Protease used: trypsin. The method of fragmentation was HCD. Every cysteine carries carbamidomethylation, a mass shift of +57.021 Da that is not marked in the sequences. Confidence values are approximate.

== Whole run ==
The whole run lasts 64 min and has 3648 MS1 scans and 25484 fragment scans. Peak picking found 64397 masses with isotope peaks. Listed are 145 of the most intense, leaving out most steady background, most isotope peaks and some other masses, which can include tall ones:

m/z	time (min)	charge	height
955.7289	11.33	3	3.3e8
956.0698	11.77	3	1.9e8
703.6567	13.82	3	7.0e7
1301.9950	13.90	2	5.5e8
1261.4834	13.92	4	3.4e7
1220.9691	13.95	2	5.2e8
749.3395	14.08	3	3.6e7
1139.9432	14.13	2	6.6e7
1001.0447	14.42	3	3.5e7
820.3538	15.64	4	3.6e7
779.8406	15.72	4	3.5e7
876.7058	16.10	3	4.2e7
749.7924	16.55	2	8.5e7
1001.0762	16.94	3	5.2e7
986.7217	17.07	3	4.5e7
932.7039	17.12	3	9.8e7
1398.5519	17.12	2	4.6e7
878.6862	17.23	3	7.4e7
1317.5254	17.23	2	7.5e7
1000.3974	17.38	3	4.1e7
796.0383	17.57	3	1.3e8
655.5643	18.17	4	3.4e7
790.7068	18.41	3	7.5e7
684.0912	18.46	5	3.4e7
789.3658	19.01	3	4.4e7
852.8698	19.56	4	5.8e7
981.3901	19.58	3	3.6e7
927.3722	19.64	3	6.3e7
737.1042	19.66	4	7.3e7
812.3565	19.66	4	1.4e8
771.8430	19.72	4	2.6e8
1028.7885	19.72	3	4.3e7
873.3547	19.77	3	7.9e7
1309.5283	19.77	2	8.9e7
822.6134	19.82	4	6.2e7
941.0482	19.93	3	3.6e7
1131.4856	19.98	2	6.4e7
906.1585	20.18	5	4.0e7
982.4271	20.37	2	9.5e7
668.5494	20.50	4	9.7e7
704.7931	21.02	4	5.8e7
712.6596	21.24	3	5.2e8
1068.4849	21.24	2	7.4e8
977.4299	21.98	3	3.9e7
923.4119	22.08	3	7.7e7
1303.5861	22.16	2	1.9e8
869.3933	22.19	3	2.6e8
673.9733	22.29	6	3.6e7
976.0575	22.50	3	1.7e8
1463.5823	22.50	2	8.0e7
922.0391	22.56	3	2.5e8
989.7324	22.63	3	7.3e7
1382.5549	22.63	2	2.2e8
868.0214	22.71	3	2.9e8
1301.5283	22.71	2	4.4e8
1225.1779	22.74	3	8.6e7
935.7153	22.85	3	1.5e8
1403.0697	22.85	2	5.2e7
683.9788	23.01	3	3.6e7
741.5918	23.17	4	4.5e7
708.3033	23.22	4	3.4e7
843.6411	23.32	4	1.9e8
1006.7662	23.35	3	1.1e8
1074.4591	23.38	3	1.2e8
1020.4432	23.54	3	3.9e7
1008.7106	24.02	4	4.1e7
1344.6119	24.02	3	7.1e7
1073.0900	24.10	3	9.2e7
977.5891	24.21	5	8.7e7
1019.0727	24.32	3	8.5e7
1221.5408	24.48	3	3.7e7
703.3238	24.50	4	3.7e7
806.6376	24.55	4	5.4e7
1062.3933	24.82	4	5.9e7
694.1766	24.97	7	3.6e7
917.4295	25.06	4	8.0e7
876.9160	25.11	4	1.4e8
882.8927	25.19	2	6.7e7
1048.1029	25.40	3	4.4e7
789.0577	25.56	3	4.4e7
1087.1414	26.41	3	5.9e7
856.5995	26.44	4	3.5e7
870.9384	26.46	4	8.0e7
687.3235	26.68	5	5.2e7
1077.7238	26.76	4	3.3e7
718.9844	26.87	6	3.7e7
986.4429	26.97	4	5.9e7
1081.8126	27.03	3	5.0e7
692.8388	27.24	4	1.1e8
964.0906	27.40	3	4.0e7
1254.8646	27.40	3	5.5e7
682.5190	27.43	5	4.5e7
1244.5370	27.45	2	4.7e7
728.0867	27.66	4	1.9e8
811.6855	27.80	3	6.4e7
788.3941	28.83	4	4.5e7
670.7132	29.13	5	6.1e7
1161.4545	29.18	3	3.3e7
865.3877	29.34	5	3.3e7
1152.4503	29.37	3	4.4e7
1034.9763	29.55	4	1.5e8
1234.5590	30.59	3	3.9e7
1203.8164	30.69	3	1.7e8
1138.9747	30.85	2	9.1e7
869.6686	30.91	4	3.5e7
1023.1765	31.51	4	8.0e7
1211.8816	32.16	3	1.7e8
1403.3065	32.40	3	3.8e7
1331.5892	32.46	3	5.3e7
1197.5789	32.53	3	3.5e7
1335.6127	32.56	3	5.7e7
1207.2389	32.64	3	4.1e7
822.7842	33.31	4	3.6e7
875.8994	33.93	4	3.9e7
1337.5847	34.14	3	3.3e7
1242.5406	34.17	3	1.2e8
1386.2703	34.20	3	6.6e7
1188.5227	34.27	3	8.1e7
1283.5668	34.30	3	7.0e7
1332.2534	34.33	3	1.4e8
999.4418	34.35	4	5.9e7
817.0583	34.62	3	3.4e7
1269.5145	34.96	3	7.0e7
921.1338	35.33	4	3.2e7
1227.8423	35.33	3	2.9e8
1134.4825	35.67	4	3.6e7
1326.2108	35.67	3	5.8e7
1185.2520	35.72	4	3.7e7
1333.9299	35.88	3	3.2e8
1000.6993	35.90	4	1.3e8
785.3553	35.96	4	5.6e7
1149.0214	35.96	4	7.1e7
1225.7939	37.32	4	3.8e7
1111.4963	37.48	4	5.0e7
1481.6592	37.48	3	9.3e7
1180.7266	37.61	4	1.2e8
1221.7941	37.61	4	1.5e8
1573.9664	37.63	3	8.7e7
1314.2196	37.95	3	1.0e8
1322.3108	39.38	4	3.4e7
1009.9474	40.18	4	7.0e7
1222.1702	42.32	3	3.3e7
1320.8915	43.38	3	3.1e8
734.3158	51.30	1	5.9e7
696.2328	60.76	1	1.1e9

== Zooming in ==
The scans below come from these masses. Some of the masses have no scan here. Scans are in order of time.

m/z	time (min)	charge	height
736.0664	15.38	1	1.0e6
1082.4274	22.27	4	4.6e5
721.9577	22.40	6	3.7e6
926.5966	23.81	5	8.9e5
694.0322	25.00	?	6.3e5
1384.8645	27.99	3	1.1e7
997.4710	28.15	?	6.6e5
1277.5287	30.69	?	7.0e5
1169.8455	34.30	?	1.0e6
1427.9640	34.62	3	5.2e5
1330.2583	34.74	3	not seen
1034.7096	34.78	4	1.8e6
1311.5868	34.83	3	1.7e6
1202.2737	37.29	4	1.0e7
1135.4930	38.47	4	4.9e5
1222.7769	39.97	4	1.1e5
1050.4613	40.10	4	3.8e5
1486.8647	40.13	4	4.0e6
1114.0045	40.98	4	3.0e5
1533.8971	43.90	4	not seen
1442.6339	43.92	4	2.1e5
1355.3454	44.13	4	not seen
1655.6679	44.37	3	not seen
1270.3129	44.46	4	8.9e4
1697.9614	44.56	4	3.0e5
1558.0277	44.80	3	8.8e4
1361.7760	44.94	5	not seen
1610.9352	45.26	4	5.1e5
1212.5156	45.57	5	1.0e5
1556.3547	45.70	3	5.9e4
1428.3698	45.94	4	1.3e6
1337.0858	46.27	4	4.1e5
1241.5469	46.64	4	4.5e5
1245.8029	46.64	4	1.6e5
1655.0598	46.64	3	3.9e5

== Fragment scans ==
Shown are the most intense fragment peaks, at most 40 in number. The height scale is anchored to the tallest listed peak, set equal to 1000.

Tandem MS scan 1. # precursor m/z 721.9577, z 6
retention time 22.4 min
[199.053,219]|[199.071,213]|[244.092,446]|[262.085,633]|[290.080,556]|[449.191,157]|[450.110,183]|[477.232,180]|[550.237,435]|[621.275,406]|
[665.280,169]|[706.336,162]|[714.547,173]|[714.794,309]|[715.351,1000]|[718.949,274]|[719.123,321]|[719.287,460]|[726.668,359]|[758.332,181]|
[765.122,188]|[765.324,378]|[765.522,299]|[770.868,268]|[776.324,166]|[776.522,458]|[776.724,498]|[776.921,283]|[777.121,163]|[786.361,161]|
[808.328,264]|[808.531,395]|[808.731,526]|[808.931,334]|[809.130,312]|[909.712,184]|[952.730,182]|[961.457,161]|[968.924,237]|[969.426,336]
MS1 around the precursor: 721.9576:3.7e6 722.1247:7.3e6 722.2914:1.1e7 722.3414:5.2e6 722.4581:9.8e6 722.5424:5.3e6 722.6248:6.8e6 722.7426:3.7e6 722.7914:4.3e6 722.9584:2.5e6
Peptide: CECGPGGHVTCQEGAACGPHEECRLEDGVQACHATGCGR (60%); or anything else (40%)
What each peak is:
262.085: a2
290.080: b2
719.287: p-NH3^6 isotope
550.237: y5
621.275: y6
719.123: p-NH3^6
718.949: p-H2O^6
909.712: y24^3
450.110: b3
758.332: y7
449.191: y4

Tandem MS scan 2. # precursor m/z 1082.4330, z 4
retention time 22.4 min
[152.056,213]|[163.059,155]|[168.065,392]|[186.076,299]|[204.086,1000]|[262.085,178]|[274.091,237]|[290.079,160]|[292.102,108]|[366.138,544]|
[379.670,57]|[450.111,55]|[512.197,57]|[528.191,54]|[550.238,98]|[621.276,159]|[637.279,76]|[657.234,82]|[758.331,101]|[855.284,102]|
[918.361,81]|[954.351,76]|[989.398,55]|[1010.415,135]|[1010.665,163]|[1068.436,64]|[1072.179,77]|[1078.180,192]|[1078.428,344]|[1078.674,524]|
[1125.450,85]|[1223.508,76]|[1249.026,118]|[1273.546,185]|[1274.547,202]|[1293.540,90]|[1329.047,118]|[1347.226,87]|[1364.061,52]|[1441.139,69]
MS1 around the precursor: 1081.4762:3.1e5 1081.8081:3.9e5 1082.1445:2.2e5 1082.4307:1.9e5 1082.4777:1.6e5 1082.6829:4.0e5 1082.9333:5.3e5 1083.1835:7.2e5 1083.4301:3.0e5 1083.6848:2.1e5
Peptide: CECGPGGHVTCQEGAACGPHEECRLEDGVQACHATGCGR (90%)
What each peak is:
1078.674: p-NH3^4 2nd isotope
1078.428: p-NH3^4 isotope
1274.547: y12 isotope
1078.180: p-NH3^4
1273.546: y12
262.085: a2
290.079: b2
621.276: y6
855.284: b8
758.331: y7
550.238: y5
918.361: y8
637.279: y12^2
954.351: b9
379.670: y7^2
450.111: b3
989.398: y9
1364.061: y24^2

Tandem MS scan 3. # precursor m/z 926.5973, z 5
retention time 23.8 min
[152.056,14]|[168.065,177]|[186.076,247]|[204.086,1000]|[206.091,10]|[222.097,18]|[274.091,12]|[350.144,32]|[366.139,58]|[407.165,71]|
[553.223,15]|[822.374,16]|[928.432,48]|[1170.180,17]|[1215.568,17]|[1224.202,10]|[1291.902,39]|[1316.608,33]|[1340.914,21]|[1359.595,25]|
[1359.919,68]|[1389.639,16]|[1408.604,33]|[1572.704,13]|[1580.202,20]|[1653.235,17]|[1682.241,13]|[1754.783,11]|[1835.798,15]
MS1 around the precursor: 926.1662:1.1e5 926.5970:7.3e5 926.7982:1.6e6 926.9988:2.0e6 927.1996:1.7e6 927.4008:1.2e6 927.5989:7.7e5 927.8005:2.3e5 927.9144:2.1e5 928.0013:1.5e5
Peptide: no reliable match

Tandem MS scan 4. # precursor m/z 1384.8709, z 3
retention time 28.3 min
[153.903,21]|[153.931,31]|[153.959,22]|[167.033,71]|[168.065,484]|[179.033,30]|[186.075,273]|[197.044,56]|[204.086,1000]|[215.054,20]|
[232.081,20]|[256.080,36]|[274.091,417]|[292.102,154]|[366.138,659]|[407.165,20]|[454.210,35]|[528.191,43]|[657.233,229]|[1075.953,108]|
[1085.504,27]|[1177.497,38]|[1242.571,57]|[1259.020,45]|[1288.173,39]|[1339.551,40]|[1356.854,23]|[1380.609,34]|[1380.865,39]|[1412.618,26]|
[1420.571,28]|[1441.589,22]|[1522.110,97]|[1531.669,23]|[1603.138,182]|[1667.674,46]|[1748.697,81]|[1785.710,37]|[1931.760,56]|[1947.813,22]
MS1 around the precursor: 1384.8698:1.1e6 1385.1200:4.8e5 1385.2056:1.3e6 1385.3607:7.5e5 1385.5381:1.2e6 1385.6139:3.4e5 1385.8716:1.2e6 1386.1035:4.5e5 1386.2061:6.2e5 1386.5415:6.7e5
Peptide: unknown

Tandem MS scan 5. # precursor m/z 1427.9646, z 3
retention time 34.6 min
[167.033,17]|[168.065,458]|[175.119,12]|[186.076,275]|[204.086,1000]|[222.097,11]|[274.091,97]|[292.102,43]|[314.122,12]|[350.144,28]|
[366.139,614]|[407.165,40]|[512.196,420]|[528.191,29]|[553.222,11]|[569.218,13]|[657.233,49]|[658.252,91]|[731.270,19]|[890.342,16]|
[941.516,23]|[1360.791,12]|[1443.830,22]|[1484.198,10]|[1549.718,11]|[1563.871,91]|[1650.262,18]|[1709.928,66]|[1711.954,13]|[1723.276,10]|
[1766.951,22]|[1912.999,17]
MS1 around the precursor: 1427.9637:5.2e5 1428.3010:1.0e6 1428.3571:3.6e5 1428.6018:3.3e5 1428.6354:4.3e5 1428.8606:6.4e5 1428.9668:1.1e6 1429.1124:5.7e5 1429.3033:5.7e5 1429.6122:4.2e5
Peptide: no reliable match

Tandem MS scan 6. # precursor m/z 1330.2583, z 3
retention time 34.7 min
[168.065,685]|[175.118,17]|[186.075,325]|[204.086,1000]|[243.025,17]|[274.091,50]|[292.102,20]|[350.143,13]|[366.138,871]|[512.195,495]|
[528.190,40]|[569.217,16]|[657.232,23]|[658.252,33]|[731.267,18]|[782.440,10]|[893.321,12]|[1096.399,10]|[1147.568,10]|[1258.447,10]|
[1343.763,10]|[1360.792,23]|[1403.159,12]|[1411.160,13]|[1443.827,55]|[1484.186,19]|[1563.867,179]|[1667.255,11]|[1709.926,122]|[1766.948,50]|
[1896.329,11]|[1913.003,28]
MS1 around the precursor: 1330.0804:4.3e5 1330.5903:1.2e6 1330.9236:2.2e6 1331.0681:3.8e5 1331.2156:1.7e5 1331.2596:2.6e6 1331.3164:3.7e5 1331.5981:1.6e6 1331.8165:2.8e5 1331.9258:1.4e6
Peptide: not identified

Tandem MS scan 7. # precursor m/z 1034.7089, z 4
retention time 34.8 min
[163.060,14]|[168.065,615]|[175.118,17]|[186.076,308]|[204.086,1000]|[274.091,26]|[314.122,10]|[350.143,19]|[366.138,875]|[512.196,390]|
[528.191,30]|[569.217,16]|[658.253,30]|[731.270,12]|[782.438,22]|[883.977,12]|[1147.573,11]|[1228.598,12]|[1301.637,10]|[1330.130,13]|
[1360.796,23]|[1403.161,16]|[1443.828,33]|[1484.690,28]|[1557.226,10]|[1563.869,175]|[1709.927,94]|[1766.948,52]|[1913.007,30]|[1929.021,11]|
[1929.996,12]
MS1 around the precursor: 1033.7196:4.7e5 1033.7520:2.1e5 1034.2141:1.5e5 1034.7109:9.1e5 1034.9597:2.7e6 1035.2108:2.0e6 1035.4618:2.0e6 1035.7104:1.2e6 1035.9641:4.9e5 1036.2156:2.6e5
Peptide: no reliable match

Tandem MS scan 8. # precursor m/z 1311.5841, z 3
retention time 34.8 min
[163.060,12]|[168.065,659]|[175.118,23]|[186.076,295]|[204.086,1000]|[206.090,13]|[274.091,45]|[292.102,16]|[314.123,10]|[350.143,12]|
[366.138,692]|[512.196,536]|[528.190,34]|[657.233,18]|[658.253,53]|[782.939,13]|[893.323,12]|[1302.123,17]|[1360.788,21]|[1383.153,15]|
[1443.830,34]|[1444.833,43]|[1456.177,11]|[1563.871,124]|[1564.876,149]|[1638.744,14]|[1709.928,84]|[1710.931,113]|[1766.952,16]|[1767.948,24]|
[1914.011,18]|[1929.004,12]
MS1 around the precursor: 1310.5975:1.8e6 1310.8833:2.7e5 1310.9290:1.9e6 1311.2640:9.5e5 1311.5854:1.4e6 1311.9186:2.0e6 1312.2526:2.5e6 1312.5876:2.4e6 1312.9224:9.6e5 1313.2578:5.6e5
Peptide: unassigned

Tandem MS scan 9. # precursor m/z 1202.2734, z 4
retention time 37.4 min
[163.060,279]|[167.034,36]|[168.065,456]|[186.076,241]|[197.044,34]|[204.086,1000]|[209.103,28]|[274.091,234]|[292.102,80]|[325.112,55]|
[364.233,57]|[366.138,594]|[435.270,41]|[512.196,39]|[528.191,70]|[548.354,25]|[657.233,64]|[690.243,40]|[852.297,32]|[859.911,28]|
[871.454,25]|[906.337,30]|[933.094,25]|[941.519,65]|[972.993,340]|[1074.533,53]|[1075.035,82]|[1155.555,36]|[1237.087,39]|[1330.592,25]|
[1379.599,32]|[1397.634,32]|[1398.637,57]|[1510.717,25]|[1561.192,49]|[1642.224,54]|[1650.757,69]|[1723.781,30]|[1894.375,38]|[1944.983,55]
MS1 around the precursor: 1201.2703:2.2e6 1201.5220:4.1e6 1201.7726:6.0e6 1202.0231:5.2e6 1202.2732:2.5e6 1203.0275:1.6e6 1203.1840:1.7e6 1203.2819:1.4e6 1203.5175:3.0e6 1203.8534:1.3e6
Peptide: unassigned

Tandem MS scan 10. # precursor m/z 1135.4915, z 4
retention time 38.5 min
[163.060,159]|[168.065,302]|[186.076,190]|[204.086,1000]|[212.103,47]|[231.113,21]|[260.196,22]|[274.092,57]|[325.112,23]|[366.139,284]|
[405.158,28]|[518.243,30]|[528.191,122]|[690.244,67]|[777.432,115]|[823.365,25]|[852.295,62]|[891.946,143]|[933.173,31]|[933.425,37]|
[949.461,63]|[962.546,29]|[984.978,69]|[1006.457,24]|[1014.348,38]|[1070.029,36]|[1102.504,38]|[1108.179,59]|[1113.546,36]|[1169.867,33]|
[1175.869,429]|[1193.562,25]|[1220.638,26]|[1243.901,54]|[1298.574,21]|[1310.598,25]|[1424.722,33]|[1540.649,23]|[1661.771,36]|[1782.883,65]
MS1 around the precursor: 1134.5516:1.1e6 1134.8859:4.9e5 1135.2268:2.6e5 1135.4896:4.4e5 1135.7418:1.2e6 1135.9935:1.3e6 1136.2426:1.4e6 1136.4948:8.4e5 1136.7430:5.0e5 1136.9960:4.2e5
Peptide: FTADM[Oxidation]LQNCSGLADPNFGFEEGKPCFIIK with an N-glycan of about 1216 Da, composition not settled (90%)
What each peak is:
204.086: oxonium HexNAc
1175.869: Y1^3
168.065: oxonium HexNAc-2H2O
366.139: oxonium HexHexNAc
186.076: oxonium HexNAc-H2O
891.946: y15^2
528.191: oxonium Hex2HexNAc
777.432: y6
984.978: y17^2
1782.883: y15
949.461: y16^2
1108.179: Y0^3
212.103: int. PN
1070.029: y19^2
1661.771: Y0^2
1113.546: y20^2
1424.722: y12
518.243: int. PCFI
962.546: y8
405.158: int. PCF
1220.638: y10
823.365: b7
1193.562: y21^2
1540.649: b14
260.196: y2
231.113: b2-H2O

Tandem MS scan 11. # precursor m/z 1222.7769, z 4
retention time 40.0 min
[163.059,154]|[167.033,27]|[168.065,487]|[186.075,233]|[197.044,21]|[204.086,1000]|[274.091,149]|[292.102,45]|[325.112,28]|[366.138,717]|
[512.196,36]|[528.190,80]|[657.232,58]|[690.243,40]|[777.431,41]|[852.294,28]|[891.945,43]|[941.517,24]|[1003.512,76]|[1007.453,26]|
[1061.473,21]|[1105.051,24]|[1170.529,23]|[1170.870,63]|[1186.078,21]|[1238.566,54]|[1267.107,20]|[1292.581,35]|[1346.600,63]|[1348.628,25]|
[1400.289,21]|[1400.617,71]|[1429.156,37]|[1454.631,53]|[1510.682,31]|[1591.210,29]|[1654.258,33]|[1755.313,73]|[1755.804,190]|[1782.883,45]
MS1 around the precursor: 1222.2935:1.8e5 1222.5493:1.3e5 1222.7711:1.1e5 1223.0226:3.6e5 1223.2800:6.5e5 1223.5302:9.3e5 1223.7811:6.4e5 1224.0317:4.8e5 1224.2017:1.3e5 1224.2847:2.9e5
Peptide: no confident match

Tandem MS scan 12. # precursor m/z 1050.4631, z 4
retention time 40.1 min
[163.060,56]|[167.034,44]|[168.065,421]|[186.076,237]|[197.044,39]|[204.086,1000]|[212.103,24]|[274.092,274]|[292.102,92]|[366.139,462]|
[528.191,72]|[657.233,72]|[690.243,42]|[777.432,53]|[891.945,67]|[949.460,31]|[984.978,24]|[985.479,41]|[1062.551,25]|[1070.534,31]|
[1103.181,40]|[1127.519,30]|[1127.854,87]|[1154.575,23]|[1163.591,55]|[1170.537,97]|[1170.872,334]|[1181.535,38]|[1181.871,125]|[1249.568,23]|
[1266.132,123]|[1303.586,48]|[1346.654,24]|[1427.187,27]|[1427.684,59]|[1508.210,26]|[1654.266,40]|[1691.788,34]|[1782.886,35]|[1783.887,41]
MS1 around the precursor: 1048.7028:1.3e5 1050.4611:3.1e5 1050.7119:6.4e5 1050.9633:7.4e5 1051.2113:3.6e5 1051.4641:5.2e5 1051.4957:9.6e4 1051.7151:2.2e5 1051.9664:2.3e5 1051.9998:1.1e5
Peptide: unidentified

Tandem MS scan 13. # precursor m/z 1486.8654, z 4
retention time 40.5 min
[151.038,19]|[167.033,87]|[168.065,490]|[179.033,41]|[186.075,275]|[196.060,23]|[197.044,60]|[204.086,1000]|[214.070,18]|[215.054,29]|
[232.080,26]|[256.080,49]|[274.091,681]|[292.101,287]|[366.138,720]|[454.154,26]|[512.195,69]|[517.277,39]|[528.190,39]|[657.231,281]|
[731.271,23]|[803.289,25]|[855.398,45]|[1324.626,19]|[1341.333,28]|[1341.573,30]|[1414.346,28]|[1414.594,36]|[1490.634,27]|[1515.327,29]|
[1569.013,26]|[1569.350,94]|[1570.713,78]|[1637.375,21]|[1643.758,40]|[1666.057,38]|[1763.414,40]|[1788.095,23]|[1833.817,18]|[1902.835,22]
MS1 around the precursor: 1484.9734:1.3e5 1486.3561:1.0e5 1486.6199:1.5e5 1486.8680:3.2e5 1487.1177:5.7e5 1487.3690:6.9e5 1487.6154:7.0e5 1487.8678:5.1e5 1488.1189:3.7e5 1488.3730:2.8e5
Peptide: none found

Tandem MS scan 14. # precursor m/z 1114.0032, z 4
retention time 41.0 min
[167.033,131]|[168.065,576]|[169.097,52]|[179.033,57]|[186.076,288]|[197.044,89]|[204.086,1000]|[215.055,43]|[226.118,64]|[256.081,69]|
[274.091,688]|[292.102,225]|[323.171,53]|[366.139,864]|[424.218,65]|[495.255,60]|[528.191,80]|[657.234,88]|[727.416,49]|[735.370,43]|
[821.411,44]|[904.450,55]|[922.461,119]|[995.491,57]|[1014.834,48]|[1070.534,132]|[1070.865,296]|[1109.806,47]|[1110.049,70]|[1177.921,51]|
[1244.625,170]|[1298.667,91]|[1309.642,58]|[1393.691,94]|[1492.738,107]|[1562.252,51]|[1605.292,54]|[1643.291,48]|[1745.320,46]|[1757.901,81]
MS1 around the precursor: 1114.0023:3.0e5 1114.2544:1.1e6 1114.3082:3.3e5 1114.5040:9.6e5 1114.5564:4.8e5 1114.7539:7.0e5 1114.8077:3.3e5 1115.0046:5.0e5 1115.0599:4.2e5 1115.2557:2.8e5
Peptide: no reliable match

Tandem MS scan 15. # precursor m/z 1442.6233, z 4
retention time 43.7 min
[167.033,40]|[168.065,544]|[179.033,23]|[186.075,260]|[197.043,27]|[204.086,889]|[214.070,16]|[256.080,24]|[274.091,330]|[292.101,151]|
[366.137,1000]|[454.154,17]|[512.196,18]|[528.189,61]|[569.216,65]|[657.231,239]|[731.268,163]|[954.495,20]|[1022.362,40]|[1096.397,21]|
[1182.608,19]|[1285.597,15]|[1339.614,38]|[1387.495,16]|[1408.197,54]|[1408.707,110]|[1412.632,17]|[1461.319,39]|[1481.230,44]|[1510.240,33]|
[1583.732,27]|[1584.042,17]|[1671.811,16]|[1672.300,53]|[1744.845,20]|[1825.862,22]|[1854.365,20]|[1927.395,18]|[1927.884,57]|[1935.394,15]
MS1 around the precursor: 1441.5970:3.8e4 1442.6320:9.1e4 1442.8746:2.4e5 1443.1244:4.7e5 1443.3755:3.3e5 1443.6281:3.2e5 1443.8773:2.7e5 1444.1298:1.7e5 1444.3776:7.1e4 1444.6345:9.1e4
Peptide: unknown

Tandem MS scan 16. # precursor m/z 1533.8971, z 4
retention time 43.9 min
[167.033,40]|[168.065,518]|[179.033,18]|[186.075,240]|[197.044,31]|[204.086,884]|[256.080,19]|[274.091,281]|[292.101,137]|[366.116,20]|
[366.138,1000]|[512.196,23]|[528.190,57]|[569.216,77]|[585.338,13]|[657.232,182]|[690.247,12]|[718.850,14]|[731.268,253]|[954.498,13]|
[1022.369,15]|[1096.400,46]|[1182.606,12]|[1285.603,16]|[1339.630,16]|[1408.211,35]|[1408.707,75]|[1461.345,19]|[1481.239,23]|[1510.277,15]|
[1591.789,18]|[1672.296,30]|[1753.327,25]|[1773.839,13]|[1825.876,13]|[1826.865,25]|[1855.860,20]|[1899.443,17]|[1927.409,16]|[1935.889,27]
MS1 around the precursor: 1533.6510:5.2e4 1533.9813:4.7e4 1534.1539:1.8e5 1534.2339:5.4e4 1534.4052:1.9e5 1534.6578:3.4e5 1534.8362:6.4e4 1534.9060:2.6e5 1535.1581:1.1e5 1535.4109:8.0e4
Peptide: unknown

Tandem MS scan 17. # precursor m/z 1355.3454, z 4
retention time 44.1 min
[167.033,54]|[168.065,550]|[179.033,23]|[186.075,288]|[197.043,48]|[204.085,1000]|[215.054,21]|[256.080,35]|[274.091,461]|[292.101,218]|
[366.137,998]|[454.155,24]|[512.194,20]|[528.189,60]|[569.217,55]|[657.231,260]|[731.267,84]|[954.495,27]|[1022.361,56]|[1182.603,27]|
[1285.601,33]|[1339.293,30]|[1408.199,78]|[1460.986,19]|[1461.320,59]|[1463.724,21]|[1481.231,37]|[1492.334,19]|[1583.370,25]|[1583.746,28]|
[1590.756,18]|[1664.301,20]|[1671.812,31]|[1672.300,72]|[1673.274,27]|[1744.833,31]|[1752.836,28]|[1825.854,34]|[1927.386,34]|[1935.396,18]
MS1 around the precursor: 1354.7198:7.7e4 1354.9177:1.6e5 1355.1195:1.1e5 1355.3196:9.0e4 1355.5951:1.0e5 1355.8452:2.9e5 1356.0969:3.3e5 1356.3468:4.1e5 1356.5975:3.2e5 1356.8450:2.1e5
Peptide: not identified

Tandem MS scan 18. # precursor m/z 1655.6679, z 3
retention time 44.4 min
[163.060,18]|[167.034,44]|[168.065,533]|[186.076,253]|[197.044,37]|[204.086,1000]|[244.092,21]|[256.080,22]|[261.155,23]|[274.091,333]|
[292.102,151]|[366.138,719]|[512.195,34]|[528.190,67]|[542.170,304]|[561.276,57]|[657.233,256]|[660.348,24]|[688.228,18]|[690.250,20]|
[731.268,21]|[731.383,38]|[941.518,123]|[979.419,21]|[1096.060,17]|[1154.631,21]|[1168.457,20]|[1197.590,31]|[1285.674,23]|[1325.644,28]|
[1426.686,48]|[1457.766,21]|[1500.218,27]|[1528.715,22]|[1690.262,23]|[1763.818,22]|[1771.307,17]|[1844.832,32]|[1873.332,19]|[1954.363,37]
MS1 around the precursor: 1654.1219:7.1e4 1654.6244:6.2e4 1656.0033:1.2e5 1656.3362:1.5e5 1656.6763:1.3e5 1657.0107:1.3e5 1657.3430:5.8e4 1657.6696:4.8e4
Peptide: no confident match

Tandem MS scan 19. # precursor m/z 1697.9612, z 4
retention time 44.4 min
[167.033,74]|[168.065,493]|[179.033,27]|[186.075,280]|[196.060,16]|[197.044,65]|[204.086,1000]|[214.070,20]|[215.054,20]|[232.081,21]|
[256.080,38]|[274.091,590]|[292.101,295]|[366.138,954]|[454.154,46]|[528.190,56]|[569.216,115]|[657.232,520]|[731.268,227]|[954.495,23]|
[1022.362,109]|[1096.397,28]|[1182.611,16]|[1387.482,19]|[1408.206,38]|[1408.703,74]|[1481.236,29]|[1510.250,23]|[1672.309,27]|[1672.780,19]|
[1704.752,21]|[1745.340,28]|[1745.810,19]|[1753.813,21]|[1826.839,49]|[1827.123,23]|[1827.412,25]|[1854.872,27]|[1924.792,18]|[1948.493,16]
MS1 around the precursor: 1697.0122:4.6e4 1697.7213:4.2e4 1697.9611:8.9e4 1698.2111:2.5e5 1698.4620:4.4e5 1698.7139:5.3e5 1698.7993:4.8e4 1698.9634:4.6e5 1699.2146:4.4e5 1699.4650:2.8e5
Peptide: no confident match

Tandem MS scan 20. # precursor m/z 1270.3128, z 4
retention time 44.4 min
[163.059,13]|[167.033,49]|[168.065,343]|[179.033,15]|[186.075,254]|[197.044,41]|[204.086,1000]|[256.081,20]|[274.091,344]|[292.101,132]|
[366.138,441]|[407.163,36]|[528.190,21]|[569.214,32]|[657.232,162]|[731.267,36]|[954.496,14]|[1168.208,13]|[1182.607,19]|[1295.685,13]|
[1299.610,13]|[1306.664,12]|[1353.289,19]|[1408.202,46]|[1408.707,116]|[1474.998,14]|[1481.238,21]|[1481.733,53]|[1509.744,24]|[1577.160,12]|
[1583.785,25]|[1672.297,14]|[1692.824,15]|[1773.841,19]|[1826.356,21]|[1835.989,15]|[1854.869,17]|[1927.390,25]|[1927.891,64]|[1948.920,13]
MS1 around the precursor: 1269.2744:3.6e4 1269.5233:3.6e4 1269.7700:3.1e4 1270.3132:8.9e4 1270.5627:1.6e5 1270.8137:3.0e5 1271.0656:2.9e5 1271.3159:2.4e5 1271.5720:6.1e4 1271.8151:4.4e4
Peptide: not identified

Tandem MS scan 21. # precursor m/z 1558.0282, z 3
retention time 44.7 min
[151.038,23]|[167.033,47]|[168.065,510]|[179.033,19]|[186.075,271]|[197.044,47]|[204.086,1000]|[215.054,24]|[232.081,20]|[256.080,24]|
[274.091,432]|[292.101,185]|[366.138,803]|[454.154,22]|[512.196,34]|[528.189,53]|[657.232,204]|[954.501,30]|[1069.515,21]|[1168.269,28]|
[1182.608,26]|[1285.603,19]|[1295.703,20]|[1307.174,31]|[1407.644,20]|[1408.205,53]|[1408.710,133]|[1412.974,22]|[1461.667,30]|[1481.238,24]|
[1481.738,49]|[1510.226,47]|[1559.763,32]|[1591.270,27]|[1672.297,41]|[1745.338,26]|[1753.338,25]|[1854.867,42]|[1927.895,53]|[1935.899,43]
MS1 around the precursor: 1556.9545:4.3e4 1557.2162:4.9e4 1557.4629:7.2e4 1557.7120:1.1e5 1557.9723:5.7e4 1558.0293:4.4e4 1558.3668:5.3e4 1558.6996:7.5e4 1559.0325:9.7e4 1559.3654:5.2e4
Peptide: unknown

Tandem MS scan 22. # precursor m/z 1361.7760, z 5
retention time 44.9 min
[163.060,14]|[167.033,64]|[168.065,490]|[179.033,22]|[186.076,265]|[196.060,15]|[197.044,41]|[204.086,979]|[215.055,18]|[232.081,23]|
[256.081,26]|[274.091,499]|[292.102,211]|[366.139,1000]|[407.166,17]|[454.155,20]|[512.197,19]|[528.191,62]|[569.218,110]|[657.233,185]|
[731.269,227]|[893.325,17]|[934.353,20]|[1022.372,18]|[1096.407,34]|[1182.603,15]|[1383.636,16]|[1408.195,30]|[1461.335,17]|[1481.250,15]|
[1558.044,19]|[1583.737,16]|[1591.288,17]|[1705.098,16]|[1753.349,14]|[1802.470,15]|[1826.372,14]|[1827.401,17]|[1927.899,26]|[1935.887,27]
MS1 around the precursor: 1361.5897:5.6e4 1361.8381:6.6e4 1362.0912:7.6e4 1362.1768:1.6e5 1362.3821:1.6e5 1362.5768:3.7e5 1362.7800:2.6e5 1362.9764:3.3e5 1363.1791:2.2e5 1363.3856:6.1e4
Peptide: no reliable match

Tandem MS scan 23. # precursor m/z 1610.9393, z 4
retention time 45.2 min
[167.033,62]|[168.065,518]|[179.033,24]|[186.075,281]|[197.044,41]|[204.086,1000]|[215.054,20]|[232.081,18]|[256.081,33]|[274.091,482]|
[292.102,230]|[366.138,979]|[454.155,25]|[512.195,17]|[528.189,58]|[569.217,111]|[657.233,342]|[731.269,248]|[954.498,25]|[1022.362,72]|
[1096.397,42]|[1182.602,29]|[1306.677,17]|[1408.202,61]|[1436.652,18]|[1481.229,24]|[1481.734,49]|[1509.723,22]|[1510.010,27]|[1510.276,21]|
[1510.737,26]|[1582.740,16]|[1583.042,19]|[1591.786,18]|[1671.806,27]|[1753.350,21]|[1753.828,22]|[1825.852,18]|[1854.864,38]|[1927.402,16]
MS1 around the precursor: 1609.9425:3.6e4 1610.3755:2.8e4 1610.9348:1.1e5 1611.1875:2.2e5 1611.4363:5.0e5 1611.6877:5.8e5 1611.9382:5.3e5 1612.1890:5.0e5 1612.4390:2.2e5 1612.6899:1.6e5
Peptide: no peptide assigned

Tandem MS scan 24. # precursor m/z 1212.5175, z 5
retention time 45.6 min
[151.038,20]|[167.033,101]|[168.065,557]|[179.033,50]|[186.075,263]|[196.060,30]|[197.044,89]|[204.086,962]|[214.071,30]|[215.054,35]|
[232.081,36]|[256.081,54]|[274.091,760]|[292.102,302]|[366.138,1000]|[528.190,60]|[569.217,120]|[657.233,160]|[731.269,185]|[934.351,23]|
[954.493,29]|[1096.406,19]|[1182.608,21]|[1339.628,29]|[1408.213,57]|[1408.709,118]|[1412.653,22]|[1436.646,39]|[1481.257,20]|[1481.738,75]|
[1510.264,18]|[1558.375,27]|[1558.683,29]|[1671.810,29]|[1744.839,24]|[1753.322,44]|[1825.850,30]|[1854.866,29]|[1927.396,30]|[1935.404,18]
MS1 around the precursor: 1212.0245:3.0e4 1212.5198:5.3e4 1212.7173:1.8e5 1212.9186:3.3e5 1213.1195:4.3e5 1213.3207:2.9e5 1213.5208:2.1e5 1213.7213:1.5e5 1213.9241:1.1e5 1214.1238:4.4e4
Peptide: unknown

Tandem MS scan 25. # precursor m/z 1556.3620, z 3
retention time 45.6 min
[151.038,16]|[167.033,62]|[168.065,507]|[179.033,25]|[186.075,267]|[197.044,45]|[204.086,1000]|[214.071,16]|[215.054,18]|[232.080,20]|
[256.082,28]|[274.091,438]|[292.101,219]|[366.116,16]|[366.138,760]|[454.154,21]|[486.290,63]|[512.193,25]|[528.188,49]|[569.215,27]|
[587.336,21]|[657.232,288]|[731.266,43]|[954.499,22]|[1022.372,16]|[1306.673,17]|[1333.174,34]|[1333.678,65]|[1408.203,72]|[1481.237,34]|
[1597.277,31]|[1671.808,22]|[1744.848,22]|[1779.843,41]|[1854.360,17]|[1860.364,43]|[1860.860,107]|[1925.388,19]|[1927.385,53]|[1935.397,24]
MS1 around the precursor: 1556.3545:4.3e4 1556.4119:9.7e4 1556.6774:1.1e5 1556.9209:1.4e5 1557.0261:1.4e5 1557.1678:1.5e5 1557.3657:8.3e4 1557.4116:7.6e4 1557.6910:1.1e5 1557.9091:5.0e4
Peptide: none found

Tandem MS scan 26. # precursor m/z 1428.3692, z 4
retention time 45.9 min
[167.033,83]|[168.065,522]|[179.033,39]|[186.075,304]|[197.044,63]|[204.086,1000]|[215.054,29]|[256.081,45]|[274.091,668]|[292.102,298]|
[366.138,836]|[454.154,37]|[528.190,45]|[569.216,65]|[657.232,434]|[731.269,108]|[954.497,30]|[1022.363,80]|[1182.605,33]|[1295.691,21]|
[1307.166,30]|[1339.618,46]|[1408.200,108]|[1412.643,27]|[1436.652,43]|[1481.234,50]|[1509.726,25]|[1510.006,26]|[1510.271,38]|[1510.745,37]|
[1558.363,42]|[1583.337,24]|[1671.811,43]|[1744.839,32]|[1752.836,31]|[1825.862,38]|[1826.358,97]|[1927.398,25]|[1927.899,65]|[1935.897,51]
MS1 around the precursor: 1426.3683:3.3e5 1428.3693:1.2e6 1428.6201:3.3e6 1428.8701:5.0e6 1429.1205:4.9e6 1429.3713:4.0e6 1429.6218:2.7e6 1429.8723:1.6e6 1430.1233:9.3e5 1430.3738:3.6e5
Peptide: no confident match

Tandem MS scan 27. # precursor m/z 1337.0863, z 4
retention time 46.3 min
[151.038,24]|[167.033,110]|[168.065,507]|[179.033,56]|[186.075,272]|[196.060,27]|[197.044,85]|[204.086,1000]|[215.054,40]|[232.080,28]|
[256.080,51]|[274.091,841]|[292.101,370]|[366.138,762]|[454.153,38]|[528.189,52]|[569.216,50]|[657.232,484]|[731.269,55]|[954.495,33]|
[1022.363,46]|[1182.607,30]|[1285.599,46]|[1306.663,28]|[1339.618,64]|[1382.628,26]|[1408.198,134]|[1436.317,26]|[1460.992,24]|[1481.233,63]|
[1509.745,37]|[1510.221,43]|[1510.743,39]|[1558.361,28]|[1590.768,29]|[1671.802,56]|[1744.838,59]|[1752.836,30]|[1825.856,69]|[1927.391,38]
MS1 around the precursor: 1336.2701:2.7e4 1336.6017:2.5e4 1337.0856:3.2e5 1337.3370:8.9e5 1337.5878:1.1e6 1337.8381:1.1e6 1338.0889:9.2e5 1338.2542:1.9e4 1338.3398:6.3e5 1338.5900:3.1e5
Peptide: no confident match

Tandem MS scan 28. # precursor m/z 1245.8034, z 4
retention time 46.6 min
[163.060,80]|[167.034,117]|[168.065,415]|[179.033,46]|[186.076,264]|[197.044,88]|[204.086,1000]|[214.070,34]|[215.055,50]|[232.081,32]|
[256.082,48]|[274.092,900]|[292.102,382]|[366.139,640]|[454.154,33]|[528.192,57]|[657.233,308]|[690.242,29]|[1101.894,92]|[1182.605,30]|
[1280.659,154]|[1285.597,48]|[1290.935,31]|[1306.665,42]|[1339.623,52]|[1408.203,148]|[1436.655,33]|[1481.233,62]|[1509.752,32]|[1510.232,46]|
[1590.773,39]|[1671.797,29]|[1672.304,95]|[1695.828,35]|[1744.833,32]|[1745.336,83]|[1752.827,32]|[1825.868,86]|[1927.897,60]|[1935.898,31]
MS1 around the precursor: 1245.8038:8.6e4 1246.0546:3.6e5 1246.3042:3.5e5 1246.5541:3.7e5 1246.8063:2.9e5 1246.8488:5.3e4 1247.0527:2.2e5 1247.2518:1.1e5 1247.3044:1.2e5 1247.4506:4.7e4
Peptide: none found

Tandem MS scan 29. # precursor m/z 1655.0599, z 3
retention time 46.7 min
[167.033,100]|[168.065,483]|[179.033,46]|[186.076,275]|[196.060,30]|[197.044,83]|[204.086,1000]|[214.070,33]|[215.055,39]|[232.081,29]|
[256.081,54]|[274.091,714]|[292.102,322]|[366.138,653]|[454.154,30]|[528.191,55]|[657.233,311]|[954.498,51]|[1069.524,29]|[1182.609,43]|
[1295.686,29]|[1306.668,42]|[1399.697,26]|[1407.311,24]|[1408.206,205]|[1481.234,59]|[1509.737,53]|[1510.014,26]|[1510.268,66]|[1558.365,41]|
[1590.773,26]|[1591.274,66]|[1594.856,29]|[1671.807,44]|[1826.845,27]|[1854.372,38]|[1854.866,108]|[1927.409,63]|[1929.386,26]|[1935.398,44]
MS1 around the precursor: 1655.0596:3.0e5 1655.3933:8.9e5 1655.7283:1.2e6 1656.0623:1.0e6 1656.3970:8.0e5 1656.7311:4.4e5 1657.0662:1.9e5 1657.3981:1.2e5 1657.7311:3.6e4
Peptide: AFEN[Glycan:HexNAc4Hex5Fuc1NeuAc2]VTDLQWLILDHNLLENSK (90%)
What each peak is:
204.086: oxonium HexNAc
274.091: oxonium NeuAc-H2O
366.138: oxonium HexHexNAc
168.065: oxonium HexNAc-2H2O
292.102: oxonium NeuAc
657.233: oxonium HexHexNAcNeuAc
186.076: oxonium HexNAc-H2O
1408.206: Y1^2
1591.274: Y3^2 isotope
1481.234: Y1+Fuc^2
528.191: oxonium Hex2HexNAc
1509.737: Y2^2
954.498: y8
1671.807: Y4^2
1182.609: y10
1306.668: Y0^2
1069.524: y9
1594.856: y13
1295.686: y11
1590.773: Y3^2

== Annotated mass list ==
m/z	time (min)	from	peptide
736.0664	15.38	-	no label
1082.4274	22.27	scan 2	CECGPGGHVTCQEGAACGPHEECRLEDGVQACHATGCGR
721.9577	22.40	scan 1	CECGPGGHVTCQEGAACGPHEECRLEDGVQACHATGCGR (uncertain)
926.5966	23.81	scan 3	no label
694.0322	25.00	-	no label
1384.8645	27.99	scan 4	no label
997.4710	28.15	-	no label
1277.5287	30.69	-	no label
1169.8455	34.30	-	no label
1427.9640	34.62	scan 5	no label
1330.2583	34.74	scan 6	no label
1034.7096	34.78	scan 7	no label
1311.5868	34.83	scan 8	no label
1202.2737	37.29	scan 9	no label
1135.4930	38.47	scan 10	FTADM[Oxidation]LQNCSGLADPNFGFEEGKPCFIIK carrying about 1216 Da of N-glycan of unsettled composition
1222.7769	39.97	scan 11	no label
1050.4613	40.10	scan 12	no label
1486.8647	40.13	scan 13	no label
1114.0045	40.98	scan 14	no label
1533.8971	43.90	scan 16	no label
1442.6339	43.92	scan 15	no label
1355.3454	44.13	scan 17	no label
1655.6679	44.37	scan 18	no label
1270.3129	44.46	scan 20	no label
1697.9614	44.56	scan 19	no label
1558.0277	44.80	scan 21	no label
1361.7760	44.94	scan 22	no label
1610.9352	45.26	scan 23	no label
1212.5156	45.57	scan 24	no label
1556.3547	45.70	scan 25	no label
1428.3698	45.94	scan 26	no label
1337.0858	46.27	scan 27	no label
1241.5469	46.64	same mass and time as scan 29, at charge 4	AFEN[Glycan:HexNAc4Hex5Fuc1NeuAc2]VTDLQWLILDHNLLENSK
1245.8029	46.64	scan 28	no label
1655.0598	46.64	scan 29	AFEN[Glycan:HexNAc4Hex5Fuc1NeuAc2]VTDLQWLILDHNLLENSK